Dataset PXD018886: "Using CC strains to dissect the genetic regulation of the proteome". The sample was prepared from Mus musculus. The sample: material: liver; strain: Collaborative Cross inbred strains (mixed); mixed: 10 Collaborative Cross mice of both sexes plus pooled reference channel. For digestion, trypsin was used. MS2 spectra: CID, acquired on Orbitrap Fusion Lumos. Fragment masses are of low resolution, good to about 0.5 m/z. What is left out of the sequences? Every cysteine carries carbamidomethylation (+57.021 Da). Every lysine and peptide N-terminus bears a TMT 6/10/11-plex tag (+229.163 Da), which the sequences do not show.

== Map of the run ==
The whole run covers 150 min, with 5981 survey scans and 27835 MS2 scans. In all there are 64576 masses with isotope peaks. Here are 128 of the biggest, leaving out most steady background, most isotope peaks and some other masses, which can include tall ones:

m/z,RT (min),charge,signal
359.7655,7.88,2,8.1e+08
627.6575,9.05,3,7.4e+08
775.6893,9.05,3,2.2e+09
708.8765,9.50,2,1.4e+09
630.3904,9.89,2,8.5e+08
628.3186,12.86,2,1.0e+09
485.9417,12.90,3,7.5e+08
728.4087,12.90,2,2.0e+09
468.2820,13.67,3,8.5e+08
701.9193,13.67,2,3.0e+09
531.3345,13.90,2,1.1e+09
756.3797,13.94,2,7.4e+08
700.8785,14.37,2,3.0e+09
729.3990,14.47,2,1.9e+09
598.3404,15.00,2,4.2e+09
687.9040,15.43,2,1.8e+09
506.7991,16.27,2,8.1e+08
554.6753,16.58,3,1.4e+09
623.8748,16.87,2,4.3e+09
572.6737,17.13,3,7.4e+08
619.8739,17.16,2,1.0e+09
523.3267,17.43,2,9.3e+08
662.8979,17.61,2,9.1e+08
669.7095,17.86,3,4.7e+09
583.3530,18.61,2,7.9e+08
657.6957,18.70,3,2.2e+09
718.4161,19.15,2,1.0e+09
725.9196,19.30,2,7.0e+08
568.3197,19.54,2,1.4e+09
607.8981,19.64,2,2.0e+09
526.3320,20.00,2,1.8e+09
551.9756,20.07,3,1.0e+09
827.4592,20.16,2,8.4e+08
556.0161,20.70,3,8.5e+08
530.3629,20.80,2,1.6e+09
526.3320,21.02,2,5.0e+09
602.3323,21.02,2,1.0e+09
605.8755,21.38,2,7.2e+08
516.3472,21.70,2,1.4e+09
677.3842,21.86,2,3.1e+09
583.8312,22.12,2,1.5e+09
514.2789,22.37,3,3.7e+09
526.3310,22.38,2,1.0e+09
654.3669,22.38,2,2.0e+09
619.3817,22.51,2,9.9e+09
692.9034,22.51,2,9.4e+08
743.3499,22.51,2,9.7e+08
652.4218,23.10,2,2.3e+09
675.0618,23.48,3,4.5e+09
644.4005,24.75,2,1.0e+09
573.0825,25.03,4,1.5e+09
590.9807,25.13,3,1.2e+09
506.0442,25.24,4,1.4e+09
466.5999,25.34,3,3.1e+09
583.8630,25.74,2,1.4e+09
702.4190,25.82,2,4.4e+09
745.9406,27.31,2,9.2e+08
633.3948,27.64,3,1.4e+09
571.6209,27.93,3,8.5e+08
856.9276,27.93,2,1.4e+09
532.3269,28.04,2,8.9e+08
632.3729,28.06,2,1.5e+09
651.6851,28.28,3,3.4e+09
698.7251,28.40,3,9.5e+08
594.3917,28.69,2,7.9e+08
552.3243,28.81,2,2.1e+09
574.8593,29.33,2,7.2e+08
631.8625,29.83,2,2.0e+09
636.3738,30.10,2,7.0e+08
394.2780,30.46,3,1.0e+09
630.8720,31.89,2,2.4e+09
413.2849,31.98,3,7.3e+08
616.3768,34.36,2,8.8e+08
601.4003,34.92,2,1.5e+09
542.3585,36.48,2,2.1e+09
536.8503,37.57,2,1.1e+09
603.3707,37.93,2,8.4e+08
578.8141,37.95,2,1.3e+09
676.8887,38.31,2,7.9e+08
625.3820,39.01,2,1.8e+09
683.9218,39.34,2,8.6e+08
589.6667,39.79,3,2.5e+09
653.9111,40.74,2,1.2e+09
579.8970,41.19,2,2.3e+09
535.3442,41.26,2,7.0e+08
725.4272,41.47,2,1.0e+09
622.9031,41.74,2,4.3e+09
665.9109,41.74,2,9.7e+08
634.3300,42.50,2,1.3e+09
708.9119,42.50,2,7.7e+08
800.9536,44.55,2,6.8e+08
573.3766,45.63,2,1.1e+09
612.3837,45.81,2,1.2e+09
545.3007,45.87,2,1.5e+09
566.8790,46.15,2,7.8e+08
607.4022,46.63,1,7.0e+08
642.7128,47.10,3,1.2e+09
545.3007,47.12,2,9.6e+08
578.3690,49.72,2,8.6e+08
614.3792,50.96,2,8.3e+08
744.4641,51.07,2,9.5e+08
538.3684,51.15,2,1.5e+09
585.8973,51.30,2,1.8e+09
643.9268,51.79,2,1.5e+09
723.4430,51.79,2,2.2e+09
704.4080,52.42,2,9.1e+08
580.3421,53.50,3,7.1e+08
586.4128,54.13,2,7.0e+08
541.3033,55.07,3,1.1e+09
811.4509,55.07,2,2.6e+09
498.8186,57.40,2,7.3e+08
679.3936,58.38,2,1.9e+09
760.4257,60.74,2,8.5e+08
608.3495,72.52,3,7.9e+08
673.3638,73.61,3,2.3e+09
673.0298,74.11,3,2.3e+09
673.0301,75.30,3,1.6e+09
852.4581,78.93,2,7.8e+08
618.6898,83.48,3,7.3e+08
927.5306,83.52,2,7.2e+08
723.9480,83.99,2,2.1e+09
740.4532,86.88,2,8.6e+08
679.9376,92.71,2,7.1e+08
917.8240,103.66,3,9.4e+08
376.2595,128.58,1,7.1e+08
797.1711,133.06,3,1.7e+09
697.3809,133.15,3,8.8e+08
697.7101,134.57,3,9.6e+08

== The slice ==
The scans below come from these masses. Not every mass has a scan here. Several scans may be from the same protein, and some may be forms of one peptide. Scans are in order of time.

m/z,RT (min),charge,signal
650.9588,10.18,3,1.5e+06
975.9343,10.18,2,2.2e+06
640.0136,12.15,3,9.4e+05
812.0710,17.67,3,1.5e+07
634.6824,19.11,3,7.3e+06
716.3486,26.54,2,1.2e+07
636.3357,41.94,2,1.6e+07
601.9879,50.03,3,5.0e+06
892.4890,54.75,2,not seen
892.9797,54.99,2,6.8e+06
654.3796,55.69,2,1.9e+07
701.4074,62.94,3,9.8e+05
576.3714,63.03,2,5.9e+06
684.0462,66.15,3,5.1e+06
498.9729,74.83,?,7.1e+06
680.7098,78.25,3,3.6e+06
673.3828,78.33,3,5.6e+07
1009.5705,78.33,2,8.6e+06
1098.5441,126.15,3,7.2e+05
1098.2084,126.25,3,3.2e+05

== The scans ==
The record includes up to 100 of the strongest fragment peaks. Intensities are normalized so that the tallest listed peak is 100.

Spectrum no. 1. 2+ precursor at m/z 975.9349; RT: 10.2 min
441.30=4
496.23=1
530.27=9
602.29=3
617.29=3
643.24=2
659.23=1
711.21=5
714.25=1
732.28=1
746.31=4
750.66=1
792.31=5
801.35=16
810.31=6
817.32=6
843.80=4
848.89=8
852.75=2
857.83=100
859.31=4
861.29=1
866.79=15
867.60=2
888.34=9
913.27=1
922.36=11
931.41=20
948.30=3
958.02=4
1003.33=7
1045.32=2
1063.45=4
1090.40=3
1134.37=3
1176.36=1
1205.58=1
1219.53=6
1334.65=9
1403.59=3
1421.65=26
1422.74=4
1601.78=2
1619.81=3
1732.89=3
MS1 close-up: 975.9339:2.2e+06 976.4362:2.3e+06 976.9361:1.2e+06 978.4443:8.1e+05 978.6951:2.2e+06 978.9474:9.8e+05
Annotation: 530.27 is y5 | 617.29 is y6 +S | 732.28 is y7 +D | 948.30 is y9 +SE | 1063.45 is y10 +D | 1134.37 is y11 +A | 602.29 is b3 +DEQ | 659.23 is b4 +G | 746.31 is b5 +S | 817.32 is b6 +A | 888.34 is b7 +A | 1003.33 is b8 +D | 1090.40 is b9 +S | 1219.53 is b10 +E | 1334.65 is b11 +D | 1421.65 is b12 +S | 1619.81 is b14 +PT | 1732.89 is b15 +I | 1045.32 is y10-H2O | 1403.59 is b12-H2O | 1601.78 is b14-H2O | 1422.74 is b12 iso1
Match: DEQGSAADSEDSPTIEA [very high]

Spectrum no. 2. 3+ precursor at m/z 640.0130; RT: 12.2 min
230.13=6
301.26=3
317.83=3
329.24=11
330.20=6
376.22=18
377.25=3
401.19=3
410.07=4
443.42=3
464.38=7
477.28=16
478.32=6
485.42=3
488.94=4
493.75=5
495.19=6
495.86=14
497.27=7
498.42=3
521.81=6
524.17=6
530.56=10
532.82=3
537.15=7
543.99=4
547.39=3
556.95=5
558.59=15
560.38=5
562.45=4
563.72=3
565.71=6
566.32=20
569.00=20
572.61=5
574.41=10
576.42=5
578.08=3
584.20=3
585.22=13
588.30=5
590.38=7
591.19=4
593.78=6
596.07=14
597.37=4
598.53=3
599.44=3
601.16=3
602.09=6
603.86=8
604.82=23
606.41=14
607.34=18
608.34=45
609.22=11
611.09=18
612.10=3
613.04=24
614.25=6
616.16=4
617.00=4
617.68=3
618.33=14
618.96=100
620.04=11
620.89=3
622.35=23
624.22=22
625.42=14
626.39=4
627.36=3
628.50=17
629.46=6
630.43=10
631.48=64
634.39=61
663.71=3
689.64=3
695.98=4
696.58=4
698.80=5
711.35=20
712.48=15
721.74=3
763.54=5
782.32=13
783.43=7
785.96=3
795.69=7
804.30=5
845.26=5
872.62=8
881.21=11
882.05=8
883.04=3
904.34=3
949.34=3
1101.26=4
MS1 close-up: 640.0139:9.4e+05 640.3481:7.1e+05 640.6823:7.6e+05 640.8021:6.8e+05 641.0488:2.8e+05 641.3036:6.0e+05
Annotation: 376.22 is y1 +K | 477.28 is y2 +T | 624.22 is y3 +F | 711.35 is y4 +S | 782.32 is y5 +A | 530.56 is y13^3+ | 329.24 is b1 +V | 497.27 is b3 +PA | 495.19 is b8^2+ | 569.00 is b9^2+ +M[Oxidation] | 607.34 is y3-NH3 | 585.22 is y9-H2O^2+ | 606.41 is y3-H2O or a4 | 377.25 is y1 iso1 | 478.32 is y2 iso1 | 498.42 is b3 iso1 | 783.43 is y5 iso1
Match: VPAHPSGNM[Oxidation]ASFTK [very high]

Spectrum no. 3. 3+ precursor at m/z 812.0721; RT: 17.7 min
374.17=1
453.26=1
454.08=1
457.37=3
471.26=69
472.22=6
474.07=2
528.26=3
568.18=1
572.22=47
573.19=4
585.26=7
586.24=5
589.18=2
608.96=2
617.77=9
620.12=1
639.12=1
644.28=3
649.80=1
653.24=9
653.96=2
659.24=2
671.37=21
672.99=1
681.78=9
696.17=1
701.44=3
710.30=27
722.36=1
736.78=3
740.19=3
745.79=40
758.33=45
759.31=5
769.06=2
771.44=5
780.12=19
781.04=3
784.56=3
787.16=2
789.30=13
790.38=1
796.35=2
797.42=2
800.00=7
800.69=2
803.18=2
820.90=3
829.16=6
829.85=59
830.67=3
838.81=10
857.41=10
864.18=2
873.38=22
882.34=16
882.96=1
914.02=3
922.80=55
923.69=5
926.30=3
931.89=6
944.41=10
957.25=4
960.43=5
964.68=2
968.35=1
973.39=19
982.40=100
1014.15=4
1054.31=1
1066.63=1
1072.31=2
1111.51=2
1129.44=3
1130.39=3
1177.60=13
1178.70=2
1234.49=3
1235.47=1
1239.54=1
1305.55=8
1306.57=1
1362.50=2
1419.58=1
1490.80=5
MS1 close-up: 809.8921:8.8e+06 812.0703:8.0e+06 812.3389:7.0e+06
Annotation: 471.26 is y4 | 572.22 is y5 +T | 671.37 is y6 +V | 758.33 is y7 +S | 857.41 is y8 +V | 944.41 is y9 +S | 1129.44 is y12 +GGA | 457.37 is b2 +LN | 585.26 is b3 +Q | 957.25 is b6 +PDC | 1177.60 is b8 +GY | 1234.49 is b9 +G | 617.77 is b9^2+ | 1305.55 is b10 +A | 681.78 is b11^2+ +G | 1419.58 is b12 +G | 710.30 is b12^2+ | 745.79 is b13^2+ +A | 789.30 is b14^2+ +S | 838.81 is b15^2+ +V | 882.34 is b16^2+ +S | 931.89 is b17^2+ +V | 982.40 is b18^2+ +T | 701.44 is b12-H2O^2+ | 736.78 is b13-H2O^2+ | 829.85 is b15-H2O^2+ | 873.38 is b16-H2O^2+ | 922.80 is b17-H2O^2+ | 973.39 is b18-H2O^2+ | 653.24 is y6-H2O or b10^2+ | 472.22 is y4 iso1 | 573.19 is y5 iso1 | 759.31 is y7 iso1 | 1178.70 is b8 iso1 | 1235.47 is b9 iso1 | 1306.57 is b10 iso1
Match: LNQPDCGYGAGGASVSVTPAQR [very high]

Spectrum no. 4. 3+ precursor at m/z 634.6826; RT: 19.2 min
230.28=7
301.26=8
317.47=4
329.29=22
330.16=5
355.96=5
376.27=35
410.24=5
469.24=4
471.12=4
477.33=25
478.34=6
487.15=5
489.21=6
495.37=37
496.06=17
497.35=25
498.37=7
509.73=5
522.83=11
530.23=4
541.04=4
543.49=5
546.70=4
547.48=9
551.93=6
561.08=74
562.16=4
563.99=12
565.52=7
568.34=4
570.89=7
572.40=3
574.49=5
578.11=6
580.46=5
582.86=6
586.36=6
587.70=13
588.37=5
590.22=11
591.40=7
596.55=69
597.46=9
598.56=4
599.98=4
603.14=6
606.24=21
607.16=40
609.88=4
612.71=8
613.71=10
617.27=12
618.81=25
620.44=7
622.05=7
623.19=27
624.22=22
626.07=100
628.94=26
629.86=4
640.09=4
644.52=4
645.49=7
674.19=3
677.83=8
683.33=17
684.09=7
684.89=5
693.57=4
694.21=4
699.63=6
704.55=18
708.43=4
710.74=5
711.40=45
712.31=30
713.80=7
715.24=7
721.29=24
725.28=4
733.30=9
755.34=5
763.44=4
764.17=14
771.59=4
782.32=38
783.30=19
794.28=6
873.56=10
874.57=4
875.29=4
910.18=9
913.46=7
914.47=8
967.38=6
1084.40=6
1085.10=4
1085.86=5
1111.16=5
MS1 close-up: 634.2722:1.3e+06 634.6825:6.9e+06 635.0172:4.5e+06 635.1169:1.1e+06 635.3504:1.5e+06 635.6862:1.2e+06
Relative to scan 2, this peptide measures about 15.99 Da lighter. The peaks in common include that scan's b1, b3, b8^2+, y1, y2, y4 and y5. Shifted by that mass, divided by the ion's charge: scan 2's b9^2+ to 561.08.
Annotation: 376.27 is y1 +K | 477.33 is y2 +T | 711.40 is y4 +SF | 782.32 is y5 +A | 913.46 is y6 +M | 586.36 is y9^2+ +SGN | 329.29 is b1 +V | 497.35 is b3 +PA | 495.37 is b8^2+ | 561.08 is b9^2+ +M | 596.55 is b10^2+ +A | 764.17 is b13^2+ +SFT | 704.55 is b12-H2O^2+ | 301.26 is a1 | 628.94 is precursor-H2O^3+ | 478.34 is y2 iso1 | 498.37 is b3 iso1 | 783.30 is y5 iso1
Match: VPAHPSGNMASFTK [very high]

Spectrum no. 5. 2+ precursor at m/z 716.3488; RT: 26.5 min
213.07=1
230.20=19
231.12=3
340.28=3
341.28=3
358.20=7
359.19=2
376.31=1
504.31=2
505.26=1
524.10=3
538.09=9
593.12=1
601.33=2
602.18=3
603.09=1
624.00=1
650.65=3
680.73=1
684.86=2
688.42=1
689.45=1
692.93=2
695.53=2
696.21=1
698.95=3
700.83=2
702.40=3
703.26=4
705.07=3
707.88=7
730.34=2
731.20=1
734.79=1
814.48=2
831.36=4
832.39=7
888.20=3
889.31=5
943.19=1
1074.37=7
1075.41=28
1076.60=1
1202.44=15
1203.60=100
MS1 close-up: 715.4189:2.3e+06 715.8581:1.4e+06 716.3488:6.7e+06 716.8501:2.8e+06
Annotation: 230.20 is y2 +PN | 358.20 is y3 +Q | 702.40 is b4 | 831.36 is b5 +E | 888.20 is b6 +G | 1074.37 is b7 +W | 1202.44 is b8 +Q | 340.28 is y3-H2O | 359.19 is y3 iso1
Match: CVNVEGWQPN [very high]

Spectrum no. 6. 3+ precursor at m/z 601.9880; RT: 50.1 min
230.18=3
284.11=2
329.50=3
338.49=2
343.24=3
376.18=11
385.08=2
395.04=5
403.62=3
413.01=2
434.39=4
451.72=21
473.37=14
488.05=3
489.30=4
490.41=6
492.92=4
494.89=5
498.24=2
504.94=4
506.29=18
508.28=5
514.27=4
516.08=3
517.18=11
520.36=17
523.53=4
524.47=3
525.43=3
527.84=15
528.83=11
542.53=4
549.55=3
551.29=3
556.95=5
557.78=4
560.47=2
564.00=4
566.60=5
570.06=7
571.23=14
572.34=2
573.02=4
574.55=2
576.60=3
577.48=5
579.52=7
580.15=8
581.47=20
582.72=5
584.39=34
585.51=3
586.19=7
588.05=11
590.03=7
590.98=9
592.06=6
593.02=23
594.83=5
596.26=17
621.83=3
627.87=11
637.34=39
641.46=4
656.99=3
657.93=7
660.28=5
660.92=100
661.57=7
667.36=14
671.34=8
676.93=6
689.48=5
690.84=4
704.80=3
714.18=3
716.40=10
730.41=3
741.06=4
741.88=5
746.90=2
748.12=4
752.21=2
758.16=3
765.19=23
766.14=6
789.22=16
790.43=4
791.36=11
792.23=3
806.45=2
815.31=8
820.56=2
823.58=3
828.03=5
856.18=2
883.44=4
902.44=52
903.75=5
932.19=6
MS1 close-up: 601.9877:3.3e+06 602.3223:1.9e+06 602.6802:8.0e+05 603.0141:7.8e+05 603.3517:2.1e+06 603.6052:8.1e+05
Annotation: 637.34 is y5 | 765.19 is y6 +Q | 451.72 is y7^2+ +H | 343.24 is b1 +L | 506.29 is b2 +Y | 789.22 is b4 +PW | 520.36 is b6^2+ +IH | 584.39 is b7^2+ +Q | 815.31 is b11^2+ | 902.44 is y7 or b5 | 596.26 is precursor-H2O^3+ | 766.14 is y6 iso1
Match: LYPWIHQFSNNR [very high]

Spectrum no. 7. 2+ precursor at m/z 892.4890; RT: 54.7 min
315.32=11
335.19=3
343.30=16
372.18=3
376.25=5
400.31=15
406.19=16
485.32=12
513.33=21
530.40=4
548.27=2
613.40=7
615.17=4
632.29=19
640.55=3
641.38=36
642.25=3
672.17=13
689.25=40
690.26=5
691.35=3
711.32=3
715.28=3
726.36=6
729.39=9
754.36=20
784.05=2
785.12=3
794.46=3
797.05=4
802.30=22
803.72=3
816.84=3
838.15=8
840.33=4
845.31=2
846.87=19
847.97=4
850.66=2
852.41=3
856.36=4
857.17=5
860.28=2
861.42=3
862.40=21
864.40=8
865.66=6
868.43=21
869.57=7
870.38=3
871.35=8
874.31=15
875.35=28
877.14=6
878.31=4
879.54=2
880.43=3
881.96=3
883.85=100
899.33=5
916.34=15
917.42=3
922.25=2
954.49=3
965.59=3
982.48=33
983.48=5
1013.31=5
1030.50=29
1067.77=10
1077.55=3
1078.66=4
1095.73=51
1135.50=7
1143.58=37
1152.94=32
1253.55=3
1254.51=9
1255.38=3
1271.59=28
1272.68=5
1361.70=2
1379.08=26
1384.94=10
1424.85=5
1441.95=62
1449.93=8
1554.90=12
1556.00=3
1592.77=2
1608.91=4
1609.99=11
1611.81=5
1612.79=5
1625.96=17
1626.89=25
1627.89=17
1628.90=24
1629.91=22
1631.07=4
Annotation: 335.19 is y2 +CR | 406.19 is y3 +A | 632.29 is y5 +PE | 689.25 is y6 +G | 802.30 is y7 +L | 916.34 is y8 +N | 1030.50 is y9 +N | 1143.58 is y10 +L | 1271.59 is y11 +Q | 1384.94 is y12 +L | 1441.95 is y13 +G | 343.30 is b1 +L | 400.31 is b2 +G | 513.33 is b3 +L | 641.38 is b4 +Q | 754.36 is b5 +L | 868.43 is b6 +N | 982.48 is b7 +N | 1095.73 is b8 +L | 1152.94 is b9 +G | 1449.93 is b12 +PEA | 1609.99 is b13 +C | 615.17 is y5-NH3 | 672.17 is y6-NH3 | 899.33 is y8-NH3 | 1253.55 is y11-H2O | 1254.51 is y11-NH3 | 850.66 is b6-H2O | 965.59 is b7-NH3 | 1077.55 is b8-H2O | 1078.66 is b8-NH3 | 1361.70 is b11-NH3 | 1592.77 is b13-NH3 | 315.32 is a1 | 372.18 is a2 | 485.32 is a3 | 613.40 is a4 | 726.36 is a5 | 883.85 is precursor-H2O^2+ | 642.25 is b4 iso1 | 690.26 is y6 iso1 | 869.57 is b6 iso1 | 917.42 is y8 iso1 | 983.48 is b7 iso1 | 1255.38 is y11-NH3 iso1 | 1272.68 is y11 iso1
Match: LGLQLNNLGPEACR [very high]

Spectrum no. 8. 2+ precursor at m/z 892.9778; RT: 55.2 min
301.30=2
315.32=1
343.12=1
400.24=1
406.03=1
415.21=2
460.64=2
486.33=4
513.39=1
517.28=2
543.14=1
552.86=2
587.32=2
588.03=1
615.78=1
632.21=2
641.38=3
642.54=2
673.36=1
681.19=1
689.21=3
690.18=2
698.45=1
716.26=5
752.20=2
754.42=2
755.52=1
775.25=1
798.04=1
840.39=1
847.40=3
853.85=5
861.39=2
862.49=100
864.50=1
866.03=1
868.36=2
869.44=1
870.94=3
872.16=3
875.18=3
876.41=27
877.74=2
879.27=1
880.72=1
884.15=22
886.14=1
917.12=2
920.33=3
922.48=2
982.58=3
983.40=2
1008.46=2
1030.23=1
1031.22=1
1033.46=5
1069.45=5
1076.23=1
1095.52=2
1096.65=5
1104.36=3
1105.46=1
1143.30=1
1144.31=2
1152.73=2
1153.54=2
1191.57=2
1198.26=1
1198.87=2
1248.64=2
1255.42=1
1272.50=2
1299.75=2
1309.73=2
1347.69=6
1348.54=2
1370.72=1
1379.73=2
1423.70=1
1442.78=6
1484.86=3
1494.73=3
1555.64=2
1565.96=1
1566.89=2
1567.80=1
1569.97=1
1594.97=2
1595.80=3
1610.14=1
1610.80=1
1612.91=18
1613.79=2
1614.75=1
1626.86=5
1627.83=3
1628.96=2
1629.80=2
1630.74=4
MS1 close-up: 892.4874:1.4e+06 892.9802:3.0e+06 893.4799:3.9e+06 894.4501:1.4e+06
Annotation: 632.21 is y5 | 689.21 is y6 +G | 1442.78 is y13 | 641.38 is b4 | 754.42 is b5 +L | 1096.65 is b8 +NN[Deamidated]L | 517.28 is y4-H2O | 884.15 is precursor-H2O^2+ | 690.18 is y6 iso1 | 755.52 is b5 iso1
Match: LGLQLNN[Deamidated]LGPEACR [low] / LGLQLN[Deamidated]NLGPEACR [very low] / LGLQ[Deamidated]LNNLGPEACR [very low]

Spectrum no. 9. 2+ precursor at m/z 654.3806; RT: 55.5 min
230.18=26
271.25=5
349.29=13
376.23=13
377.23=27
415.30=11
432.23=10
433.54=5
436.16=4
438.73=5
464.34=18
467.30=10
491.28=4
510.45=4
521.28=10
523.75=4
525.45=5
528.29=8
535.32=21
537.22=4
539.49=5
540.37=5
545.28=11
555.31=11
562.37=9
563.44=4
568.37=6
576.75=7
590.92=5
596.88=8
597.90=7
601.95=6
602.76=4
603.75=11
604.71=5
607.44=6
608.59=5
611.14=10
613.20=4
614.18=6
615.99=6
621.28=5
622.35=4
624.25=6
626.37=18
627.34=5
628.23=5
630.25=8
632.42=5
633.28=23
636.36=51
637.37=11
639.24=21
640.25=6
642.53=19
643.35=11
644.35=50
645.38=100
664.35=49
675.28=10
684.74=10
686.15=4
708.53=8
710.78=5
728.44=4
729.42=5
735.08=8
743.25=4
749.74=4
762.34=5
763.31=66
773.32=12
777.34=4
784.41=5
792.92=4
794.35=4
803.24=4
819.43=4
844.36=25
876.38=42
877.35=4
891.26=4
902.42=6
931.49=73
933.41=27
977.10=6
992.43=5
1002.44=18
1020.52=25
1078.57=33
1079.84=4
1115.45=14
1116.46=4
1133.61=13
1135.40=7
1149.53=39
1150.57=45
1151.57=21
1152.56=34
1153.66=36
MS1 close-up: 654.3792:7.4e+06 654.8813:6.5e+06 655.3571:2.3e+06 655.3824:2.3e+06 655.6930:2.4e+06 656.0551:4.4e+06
Annotation: 432.23 is y4 | 545.28 is y5 +L | 644.35 is y6 +V | 773.32 is y7 +E | 844.36 is y8 +A | 931.49 is y9 +S | 377.23 is b1 +F | 464.34 is b2 +S | 535.32 is b3 +A | 664.35 is b4 +E | 763.31 is b5 +V | 876.38 is b6 +L | 933.41 is b7 +G | 1020.52 is b8 +S | 1133.61 is b9 +L | 528.29 is y5-NH3 | 626.37 is y6-H2O | 1002.44 is b8-H2O | 349.29 is a1 | 436.16 is a2 | 636.36 is a4 | 645.38 is precursor-H2O^2+ | 877.35 is b6 iso1
Match: FSAEVLGSLR [very high]

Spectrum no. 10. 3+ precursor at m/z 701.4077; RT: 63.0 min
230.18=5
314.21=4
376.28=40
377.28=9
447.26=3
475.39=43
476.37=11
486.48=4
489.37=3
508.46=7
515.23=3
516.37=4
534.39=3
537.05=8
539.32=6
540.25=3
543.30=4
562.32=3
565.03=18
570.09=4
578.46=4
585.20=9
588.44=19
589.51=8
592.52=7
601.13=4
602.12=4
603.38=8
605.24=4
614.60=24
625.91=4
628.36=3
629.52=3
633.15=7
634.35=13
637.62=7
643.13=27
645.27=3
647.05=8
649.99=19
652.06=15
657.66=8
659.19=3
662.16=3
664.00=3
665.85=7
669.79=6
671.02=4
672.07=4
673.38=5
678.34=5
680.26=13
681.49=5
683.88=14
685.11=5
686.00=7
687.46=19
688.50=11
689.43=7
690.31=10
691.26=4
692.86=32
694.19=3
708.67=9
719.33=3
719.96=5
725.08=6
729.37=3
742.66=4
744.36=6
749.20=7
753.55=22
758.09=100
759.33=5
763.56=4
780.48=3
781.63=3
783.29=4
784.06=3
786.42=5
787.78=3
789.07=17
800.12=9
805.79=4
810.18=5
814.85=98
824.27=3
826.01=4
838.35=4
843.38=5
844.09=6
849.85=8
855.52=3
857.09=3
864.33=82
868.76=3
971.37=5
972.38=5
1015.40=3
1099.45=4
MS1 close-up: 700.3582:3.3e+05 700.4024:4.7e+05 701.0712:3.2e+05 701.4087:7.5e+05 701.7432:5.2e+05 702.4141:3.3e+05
Annotation: 376.28 is y1 +K | 475.39 is y2 +V | 588.44 is y3 +L | 687.46 is y4 +V | 585.20 is b4 | 843.38 is b6 +EE | 537.05 is b9^2+ +GAT | 652.06 is b11^2+ +ET | 708.67 is b12^2+ +L | 758.09 is b13^2+ +V | 814.85 is b14^2+ +L | 864.33 is b15^2+ +V | 800.12 is y13-H2O^2+ | 377.28 is y1 iso1 | 476.37 is y2 iso1 | 589.51 is y3 iso1 | 688.50 is y4 iso1
Match: AQGVEEGATETLVLVK [high]

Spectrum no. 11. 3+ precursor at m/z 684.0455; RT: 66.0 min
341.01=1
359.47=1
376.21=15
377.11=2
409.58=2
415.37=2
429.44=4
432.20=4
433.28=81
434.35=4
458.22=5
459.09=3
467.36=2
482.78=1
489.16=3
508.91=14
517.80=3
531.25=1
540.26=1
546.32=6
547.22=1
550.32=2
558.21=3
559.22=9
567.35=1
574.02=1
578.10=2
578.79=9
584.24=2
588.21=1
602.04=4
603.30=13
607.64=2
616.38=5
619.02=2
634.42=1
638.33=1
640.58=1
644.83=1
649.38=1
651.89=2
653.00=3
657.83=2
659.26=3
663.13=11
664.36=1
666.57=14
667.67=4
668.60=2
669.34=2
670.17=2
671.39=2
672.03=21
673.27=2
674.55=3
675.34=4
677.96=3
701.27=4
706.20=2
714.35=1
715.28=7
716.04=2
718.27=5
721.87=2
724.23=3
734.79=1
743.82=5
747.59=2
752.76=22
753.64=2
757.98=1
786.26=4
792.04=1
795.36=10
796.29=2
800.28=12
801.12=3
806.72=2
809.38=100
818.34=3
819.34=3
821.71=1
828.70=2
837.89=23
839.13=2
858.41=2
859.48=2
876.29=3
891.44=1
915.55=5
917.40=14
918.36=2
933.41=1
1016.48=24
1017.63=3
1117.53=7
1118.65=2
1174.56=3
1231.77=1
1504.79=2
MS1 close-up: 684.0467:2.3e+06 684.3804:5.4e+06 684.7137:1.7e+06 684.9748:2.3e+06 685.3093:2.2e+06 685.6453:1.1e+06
Annotation: 376.21 is y1 +K | 433.28 is y2 +G | 546.32 is y3 +I | 603.30 is y4 +G | 718.27 is y5 +D | 819.34 is y6 +T | 876.29 is y7 +G | 467.36 is y8^2+ +G | 517.80 is y9^2+ +T | 818.34 is b5 | 917.40 is b6 +V | 1016.48 is b7 +V | 1117.53 is b8 +T | 559.22 is b8^2+ | 1174.56 is b9 +G | 616.38 is b10^2+ +G | 666.57 is b11^2+ +T | 724.23 is b12^2+ +D | 752.76 is b13^2+ +G | 809.38 is b14^2+ +I | 837.89 is b15^2+ +G | 458.22 is y8-H2O^2+ | 550.32 is b8-H2O^2+ | 578.79 is b9-H2O^2+ | 657.83 is b11-H2O^2+ | 715.28 is b12-H2O^2+ | 743.82 is b13-H2O^2+ | 508.91 is y9-H2O^2+ or b7^2+ | 800.28 is b5-H2O or b14-H2O^2+ | 377.11 is y1 iso1 | 434.35 is y2 iso1 | 547.22 is y3 iso1 | 918.36 is b6 iso1 | 1017.63 is b7 iso1 | 1118.65 is b8 iso1
Match: LGEW[Dioxidation]AVVTGGTDGIGK [moderate]

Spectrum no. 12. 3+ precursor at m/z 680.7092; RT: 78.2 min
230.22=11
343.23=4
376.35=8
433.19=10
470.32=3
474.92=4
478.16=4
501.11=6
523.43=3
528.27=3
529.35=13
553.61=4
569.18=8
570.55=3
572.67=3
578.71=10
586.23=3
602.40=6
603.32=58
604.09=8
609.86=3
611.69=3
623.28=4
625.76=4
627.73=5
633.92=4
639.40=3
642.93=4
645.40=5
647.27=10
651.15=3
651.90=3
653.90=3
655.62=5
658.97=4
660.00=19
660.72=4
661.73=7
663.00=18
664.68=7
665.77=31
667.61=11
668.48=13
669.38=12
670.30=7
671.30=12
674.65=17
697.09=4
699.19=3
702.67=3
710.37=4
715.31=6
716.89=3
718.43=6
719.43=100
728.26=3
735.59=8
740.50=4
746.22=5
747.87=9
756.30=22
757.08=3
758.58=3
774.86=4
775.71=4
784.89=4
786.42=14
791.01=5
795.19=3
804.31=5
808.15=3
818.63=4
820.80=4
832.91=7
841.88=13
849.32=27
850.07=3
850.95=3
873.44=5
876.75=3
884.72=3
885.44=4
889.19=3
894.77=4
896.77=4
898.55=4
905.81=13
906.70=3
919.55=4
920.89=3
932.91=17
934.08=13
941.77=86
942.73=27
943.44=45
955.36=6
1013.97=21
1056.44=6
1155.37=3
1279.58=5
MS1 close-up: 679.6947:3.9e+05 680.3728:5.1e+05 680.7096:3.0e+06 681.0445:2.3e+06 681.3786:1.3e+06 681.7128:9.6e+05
Annotation: 376.35 is y1 +K | 433.19 is y2 +G | 603.32 is y4 +GI | 740.50 is y5 +D[Cation:Na] | 898.55 is y7 +GT | 955.36 is y8 +G | 1056.44 is y9 +T | 578.71 is y10^2+ +V | 756.30 is y13^2+ +WAV | 849.32 is y15^2+ +GE | 343.23 is b1 +L | 715.31 is b4 +GEW | 786.42 is b5 +A | 885.44 is b6 +V | 719.43 is b12^2+ | 674.65 is precursor-H2O^3+
Match: LGEWAVVTGGTDGIGK + a sodium ion in place of a proton (+21.982 Da) (site open) [high]

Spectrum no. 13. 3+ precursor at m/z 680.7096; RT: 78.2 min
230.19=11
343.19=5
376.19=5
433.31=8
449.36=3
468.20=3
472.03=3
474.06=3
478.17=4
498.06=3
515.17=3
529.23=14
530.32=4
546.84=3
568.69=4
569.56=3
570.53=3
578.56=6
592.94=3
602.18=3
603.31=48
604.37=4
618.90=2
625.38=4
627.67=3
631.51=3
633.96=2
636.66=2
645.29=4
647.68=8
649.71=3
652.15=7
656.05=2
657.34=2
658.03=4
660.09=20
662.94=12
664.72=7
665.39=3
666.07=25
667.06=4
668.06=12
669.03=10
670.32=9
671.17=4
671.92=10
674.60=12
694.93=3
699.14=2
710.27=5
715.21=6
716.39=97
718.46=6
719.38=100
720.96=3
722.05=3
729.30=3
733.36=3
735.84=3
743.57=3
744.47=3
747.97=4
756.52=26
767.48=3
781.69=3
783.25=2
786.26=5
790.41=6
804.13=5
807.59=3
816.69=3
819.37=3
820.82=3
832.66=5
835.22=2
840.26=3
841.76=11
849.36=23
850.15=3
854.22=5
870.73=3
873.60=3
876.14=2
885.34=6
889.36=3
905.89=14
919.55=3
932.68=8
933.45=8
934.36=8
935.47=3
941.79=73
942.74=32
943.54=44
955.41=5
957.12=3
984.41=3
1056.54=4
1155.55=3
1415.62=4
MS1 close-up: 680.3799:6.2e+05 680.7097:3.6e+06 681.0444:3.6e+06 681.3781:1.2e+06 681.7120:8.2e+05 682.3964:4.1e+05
The same precursor as scan 12 and at about the same time. Recurring here: scan 12's b12^2+, y1, y2, y4, y8, y9, y13^2+ and y15^2+.
Annotation: 376.19 is y1 +K | 433.31 is y2 +G | 603.31 is y4 +GI | 955.41 is y8 | 1056.54 is y9 +T | 1155.55 is y10 +V | 756.52 is y13^2+ +WAV | 849.36 is y15^2+ +GE | 343.19 is b1 +L | 786.26 is b5 | 885.34 is b6 +V | 984.41 is b7 +V | 719.38 is b12^2+ | 674.60 is precursor-H2O^3+ | 604.37 is y4 iso1
Match: LGEWAVVTGGTDGIGK with a sodium ion in place of a proton (+21.982 Da) (unlocalised) [high]

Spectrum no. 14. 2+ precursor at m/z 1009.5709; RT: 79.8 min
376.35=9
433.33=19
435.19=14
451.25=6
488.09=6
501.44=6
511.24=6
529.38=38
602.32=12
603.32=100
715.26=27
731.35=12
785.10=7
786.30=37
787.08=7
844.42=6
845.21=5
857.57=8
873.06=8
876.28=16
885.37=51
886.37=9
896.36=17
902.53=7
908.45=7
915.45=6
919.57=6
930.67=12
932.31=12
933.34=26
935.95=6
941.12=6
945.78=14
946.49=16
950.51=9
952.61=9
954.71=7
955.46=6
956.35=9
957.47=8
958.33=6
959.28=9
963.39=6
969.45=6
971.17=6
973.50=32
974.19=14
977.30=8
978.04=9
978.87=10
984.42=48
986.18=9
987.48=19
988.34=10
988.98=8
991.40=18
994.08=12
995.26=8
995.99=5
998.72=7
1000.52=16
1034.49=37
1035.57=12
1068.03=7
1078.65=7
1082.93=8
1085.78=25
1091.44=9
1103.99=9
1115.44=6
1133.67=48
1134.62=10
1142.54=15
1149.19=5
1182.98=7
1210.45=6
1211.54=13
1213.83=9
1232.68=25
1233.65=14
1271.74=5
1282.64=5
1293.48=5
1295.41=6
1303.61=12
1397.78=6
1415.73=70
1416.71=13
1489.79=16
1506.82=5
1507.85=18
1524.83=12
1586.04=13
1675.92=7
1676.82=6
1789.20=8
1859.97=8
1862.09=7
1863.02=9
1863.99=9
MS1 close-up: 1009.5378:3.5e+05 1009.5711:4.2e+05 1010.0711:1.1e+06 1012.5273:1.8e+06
Relative to scan 12, this peptide measures about 21.98 Da lighter. The peaks in common include that scan's b4, b5, b6, y1, y2 and y4. Moved by the same mass: that scan's y7 to 876.28, y8 to 933.34, y9 to 1034.49.
Annotation: 376.35 is y1 +K | 433.33 is y2 +G | 603.32 is y4 +GI | 876.28 is y7 +GTD | 933.34 is y8 +G | 1034.49 is y9 +T | 1133.67 is y10 +V | 1232.68 is y11 +V | 1303.61 is y12 +A | 1489.79 is y13 +W | 1675.92 is y15 +GE | 529.38 is b3 +LGE | 715.26 is b4 +W | 786.30 is b5 +A | 885.37 is b6 +V | 984.42 is b7 +V | 1085.78 is b8 +T | 1142.54 is b9 +G | 1415.73 is b12 +GTD | 915.45 is y8-H2O | 1115.44 is y10-H2O | 511.24 is b3-H2O | 1282.64 is b11-H2O | 1397.78 is b12-H2O | 501.44 is a3 | 857.57 is a6 | 956.35 is a7 | 1000.52 is precursor-H2O^2+ | 886.37 is b6 iso1 | 1035.57 is y9 iso1 | 1134.62 is y10 iso1 | 1233.65 is y11 iso1 | 1416.71 is b12 iso1 | 1676.82 is y15 iso1
Match: LGEWAVVTGGTDGIGK [very high]

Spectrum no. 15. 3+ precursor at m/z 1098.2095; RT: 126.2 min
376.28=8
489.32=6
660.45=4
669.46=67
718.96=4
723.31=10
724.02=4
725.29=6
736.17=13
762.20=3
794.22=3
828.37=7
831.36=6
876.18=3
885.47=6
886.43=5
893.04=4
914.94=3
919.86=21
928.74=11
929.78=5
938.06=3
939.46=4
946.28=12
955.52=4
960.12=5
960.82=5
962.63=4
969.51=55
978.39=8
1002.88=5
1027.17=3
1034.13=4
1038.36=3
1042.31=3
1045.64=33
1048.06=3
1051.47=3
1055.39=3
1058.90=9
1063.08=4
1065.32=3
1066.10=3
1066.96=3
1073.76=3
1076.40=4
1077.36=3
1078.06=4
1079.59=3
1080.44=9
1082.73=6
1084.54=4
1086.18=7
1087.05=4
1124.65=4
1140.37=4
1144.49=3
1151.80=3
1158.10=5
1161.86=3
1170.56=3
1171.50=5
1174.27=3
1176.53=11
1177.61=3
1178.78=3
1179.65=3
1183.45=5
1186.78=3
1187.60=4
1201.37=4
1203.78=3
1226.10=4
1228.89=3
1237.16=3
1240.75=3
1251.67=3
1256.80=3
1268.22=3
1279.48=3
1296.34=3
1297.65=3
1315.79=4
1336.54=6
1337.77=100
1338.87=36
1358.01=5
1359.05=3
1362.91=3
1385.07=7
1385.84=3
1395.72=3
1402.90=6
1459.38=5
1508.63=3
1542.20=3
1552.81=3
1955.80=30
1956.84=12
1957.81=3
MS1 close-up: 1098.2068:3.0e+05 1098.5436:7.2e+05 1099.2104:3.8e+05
Annotation: 376.28 is y1 +K | 723.31 is y4 +SFI | 1240.75 is y9 | 1337.77 is y10 +P | 669.46 is y10^2+ | 893.04 is y14^2+ | 1058.90 is y17^2+ +CGD | 1124.65 is y18^2+ +M | 1174.27 is y19^2+ +V | 736.17 is b5 | 946.28 is b7 +PI | 1045.64 is b8 +V | 1176.53 is b9 +M | 1336.54 is b10 +C | 1508.63 is b12 +GD | 828.37 is b13^2+ +F | 885.47 is b14^2+ +N | 928.74 is b15^2+ +S | 1955.80 is b16 +V | 1079.59 is y7-NH3 | 919.86 is b15-H2O^2+ | 969.51 is b16-H2O^2+ | 1177.61 is b9 iso1 | 1338.87 is y10 iso1
Match: DGSSCPIVMCGDFNSVPGSPLYSFIK [very high]

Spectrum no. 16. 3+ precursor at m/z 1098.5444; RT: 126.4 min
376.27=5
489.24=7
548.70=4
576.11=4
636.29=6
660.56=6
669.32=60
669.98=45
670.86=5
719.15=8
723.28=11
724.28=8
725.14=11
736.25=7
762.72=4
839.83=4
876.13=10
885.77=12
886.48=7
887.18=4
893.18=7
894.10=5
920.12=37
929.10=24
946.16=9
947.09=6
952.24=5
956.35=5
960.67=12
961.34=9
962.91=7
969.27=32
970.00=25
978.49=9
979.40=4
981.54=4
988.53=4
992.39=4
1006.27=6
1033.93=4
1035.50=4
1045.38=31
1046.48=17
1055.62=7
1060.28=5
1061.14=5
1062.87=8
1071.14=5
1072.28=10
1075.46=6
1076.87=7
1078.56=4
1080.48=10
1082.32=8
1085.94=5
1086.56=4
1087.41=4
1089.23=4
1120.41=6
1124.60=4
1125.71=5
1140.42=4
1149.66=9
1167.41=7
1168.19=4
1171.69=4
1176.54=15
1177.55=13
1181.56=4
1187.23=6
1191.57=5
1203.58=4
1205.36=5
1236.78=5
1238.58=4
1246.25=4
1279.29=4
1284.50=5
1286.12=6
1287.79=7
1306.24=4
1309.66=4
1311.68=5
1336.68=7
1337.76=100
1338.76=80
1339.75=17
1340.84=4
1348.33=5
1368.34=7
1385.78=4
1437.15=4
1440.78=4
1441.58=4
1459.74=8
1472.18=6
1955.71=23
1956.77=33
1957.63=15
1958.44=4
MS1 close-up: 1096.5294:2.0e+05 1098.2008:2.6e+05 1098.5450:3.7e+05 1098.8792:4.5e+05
Annotation: 376.27 is y1 +K | 636.29 is y3 +FI | 723.28 is y4 +S | 886.48 is y5 +Y | 1337.76 is y10 | 669.32 is y10^2+ | 1956.77 is y16 | 1124.60 is y18^2+ +MC | 1279.29 is y21^2+ +PIV | 576.11 is b4 | 736.25 is b5 +C | 946.16 is b7 +PI | 1045.38 is b8 +V | 1176.54 is b9 +M | 885.77 is b14^2+ | 929.10 is b15^2+ +S | 1955.71 is b16 +V | 978.49 is b16^2+ | 981.54 is y6-H2O | 1078.56 is y7-H2O | 876.13 is b14-H2O^2+ | 920.12 is b15-H2O^2+ | 969.27 is b16-H2O^2+ | 947.09 is b7 iso1 | 1046.48 is b8 iso1 | 1177.55 is b9 iso1 | 1338.76 is y10 iso1 | 1957.63 is y16 iso1
Match: DGSSCPIVMCGDFNSVPGSPLYSFIK selected as M+1 [very high]

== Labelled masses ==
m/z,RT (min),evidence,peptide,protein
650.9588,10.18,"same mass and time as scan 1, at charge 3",DEQGSAADSEDSPTIEA,Alad
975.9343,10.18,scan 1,DEQGSAADSEDSPTIEA,Alad
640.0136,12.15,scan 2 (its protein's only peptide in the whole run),VPAHPSGNM[Oxidation]ASFTK,Rxra (rests on one peptide)
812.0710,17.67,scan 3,LNQPDCGYGAGGASVSVTPAQR,Nlrx1
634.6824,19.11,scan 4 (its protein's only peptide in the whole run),VPAHPSGNMASFTK,Rxra (rests on one peptide)
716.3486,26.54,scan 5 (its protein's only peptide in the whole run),CVNVEGWQPN,Ahcyl2 (rests on one peptide)
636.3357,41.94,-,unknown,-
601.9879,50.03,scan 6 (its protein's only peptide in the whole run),LYPWIHQFSNNR,Carnmt1 (rests on one peptide)
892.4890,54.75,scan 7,LGLQLNNLGPEACR,Nlrx1
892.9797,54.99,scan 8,LGLQLNN[Deamidated]LGPEACR (only a guess),"Nlrx1, if the peptide is right"
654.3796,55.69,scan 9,FSAEVLGSLR,Nlrx1
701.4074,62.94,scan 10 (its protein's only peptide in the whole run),AQGVEEGATETLVLVK,Ptk7 (rests on one peptide)
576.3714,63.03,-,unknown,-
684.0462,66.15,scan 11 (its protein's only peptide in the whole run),LGEW[Dioxidation]AVVTGGTDGIGK (uncertain),"Hsd17b12, if the peptide is right (rests on one peptide)"
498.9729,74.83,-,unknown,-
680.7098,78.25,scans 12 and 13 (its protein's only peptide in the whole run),"LGEWAVVTGGTDGIGK, carrying a sodium ion in place of a proton (+21.982 Da) at an undetermined site",Hsd17b12 (rests on one peptide)
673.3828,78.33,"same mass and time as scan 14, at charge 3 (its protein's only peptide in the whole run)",LGEWAVVTGGTDGIGK,Hsd17b12 (rests on one peptide)
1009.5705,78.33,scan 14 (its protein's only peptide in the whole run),LGEWAVVTGGTDGIGK,Hsd17b12 (rests on one peptide)
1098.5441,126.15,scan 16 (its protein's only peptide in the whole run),DGSSCPIVMCGDFNSVPGSPLYSFIK selected as M+1,Angel2 (rests on one peptide)
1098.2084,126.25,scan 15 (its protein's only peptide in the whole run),DGSSCPIVMCGDFNSVPGSPLYSFIK,Angel2 (rests on one peptide)

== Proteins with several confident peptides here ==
- Scans 3, 7 and 9: 3 peptides of NLR family member X1 (Nlrx1, Q3TL44). These scans cover residues 326-347, 690-699 and 755-768 of its 975 residues. Scan 8 may belong here too.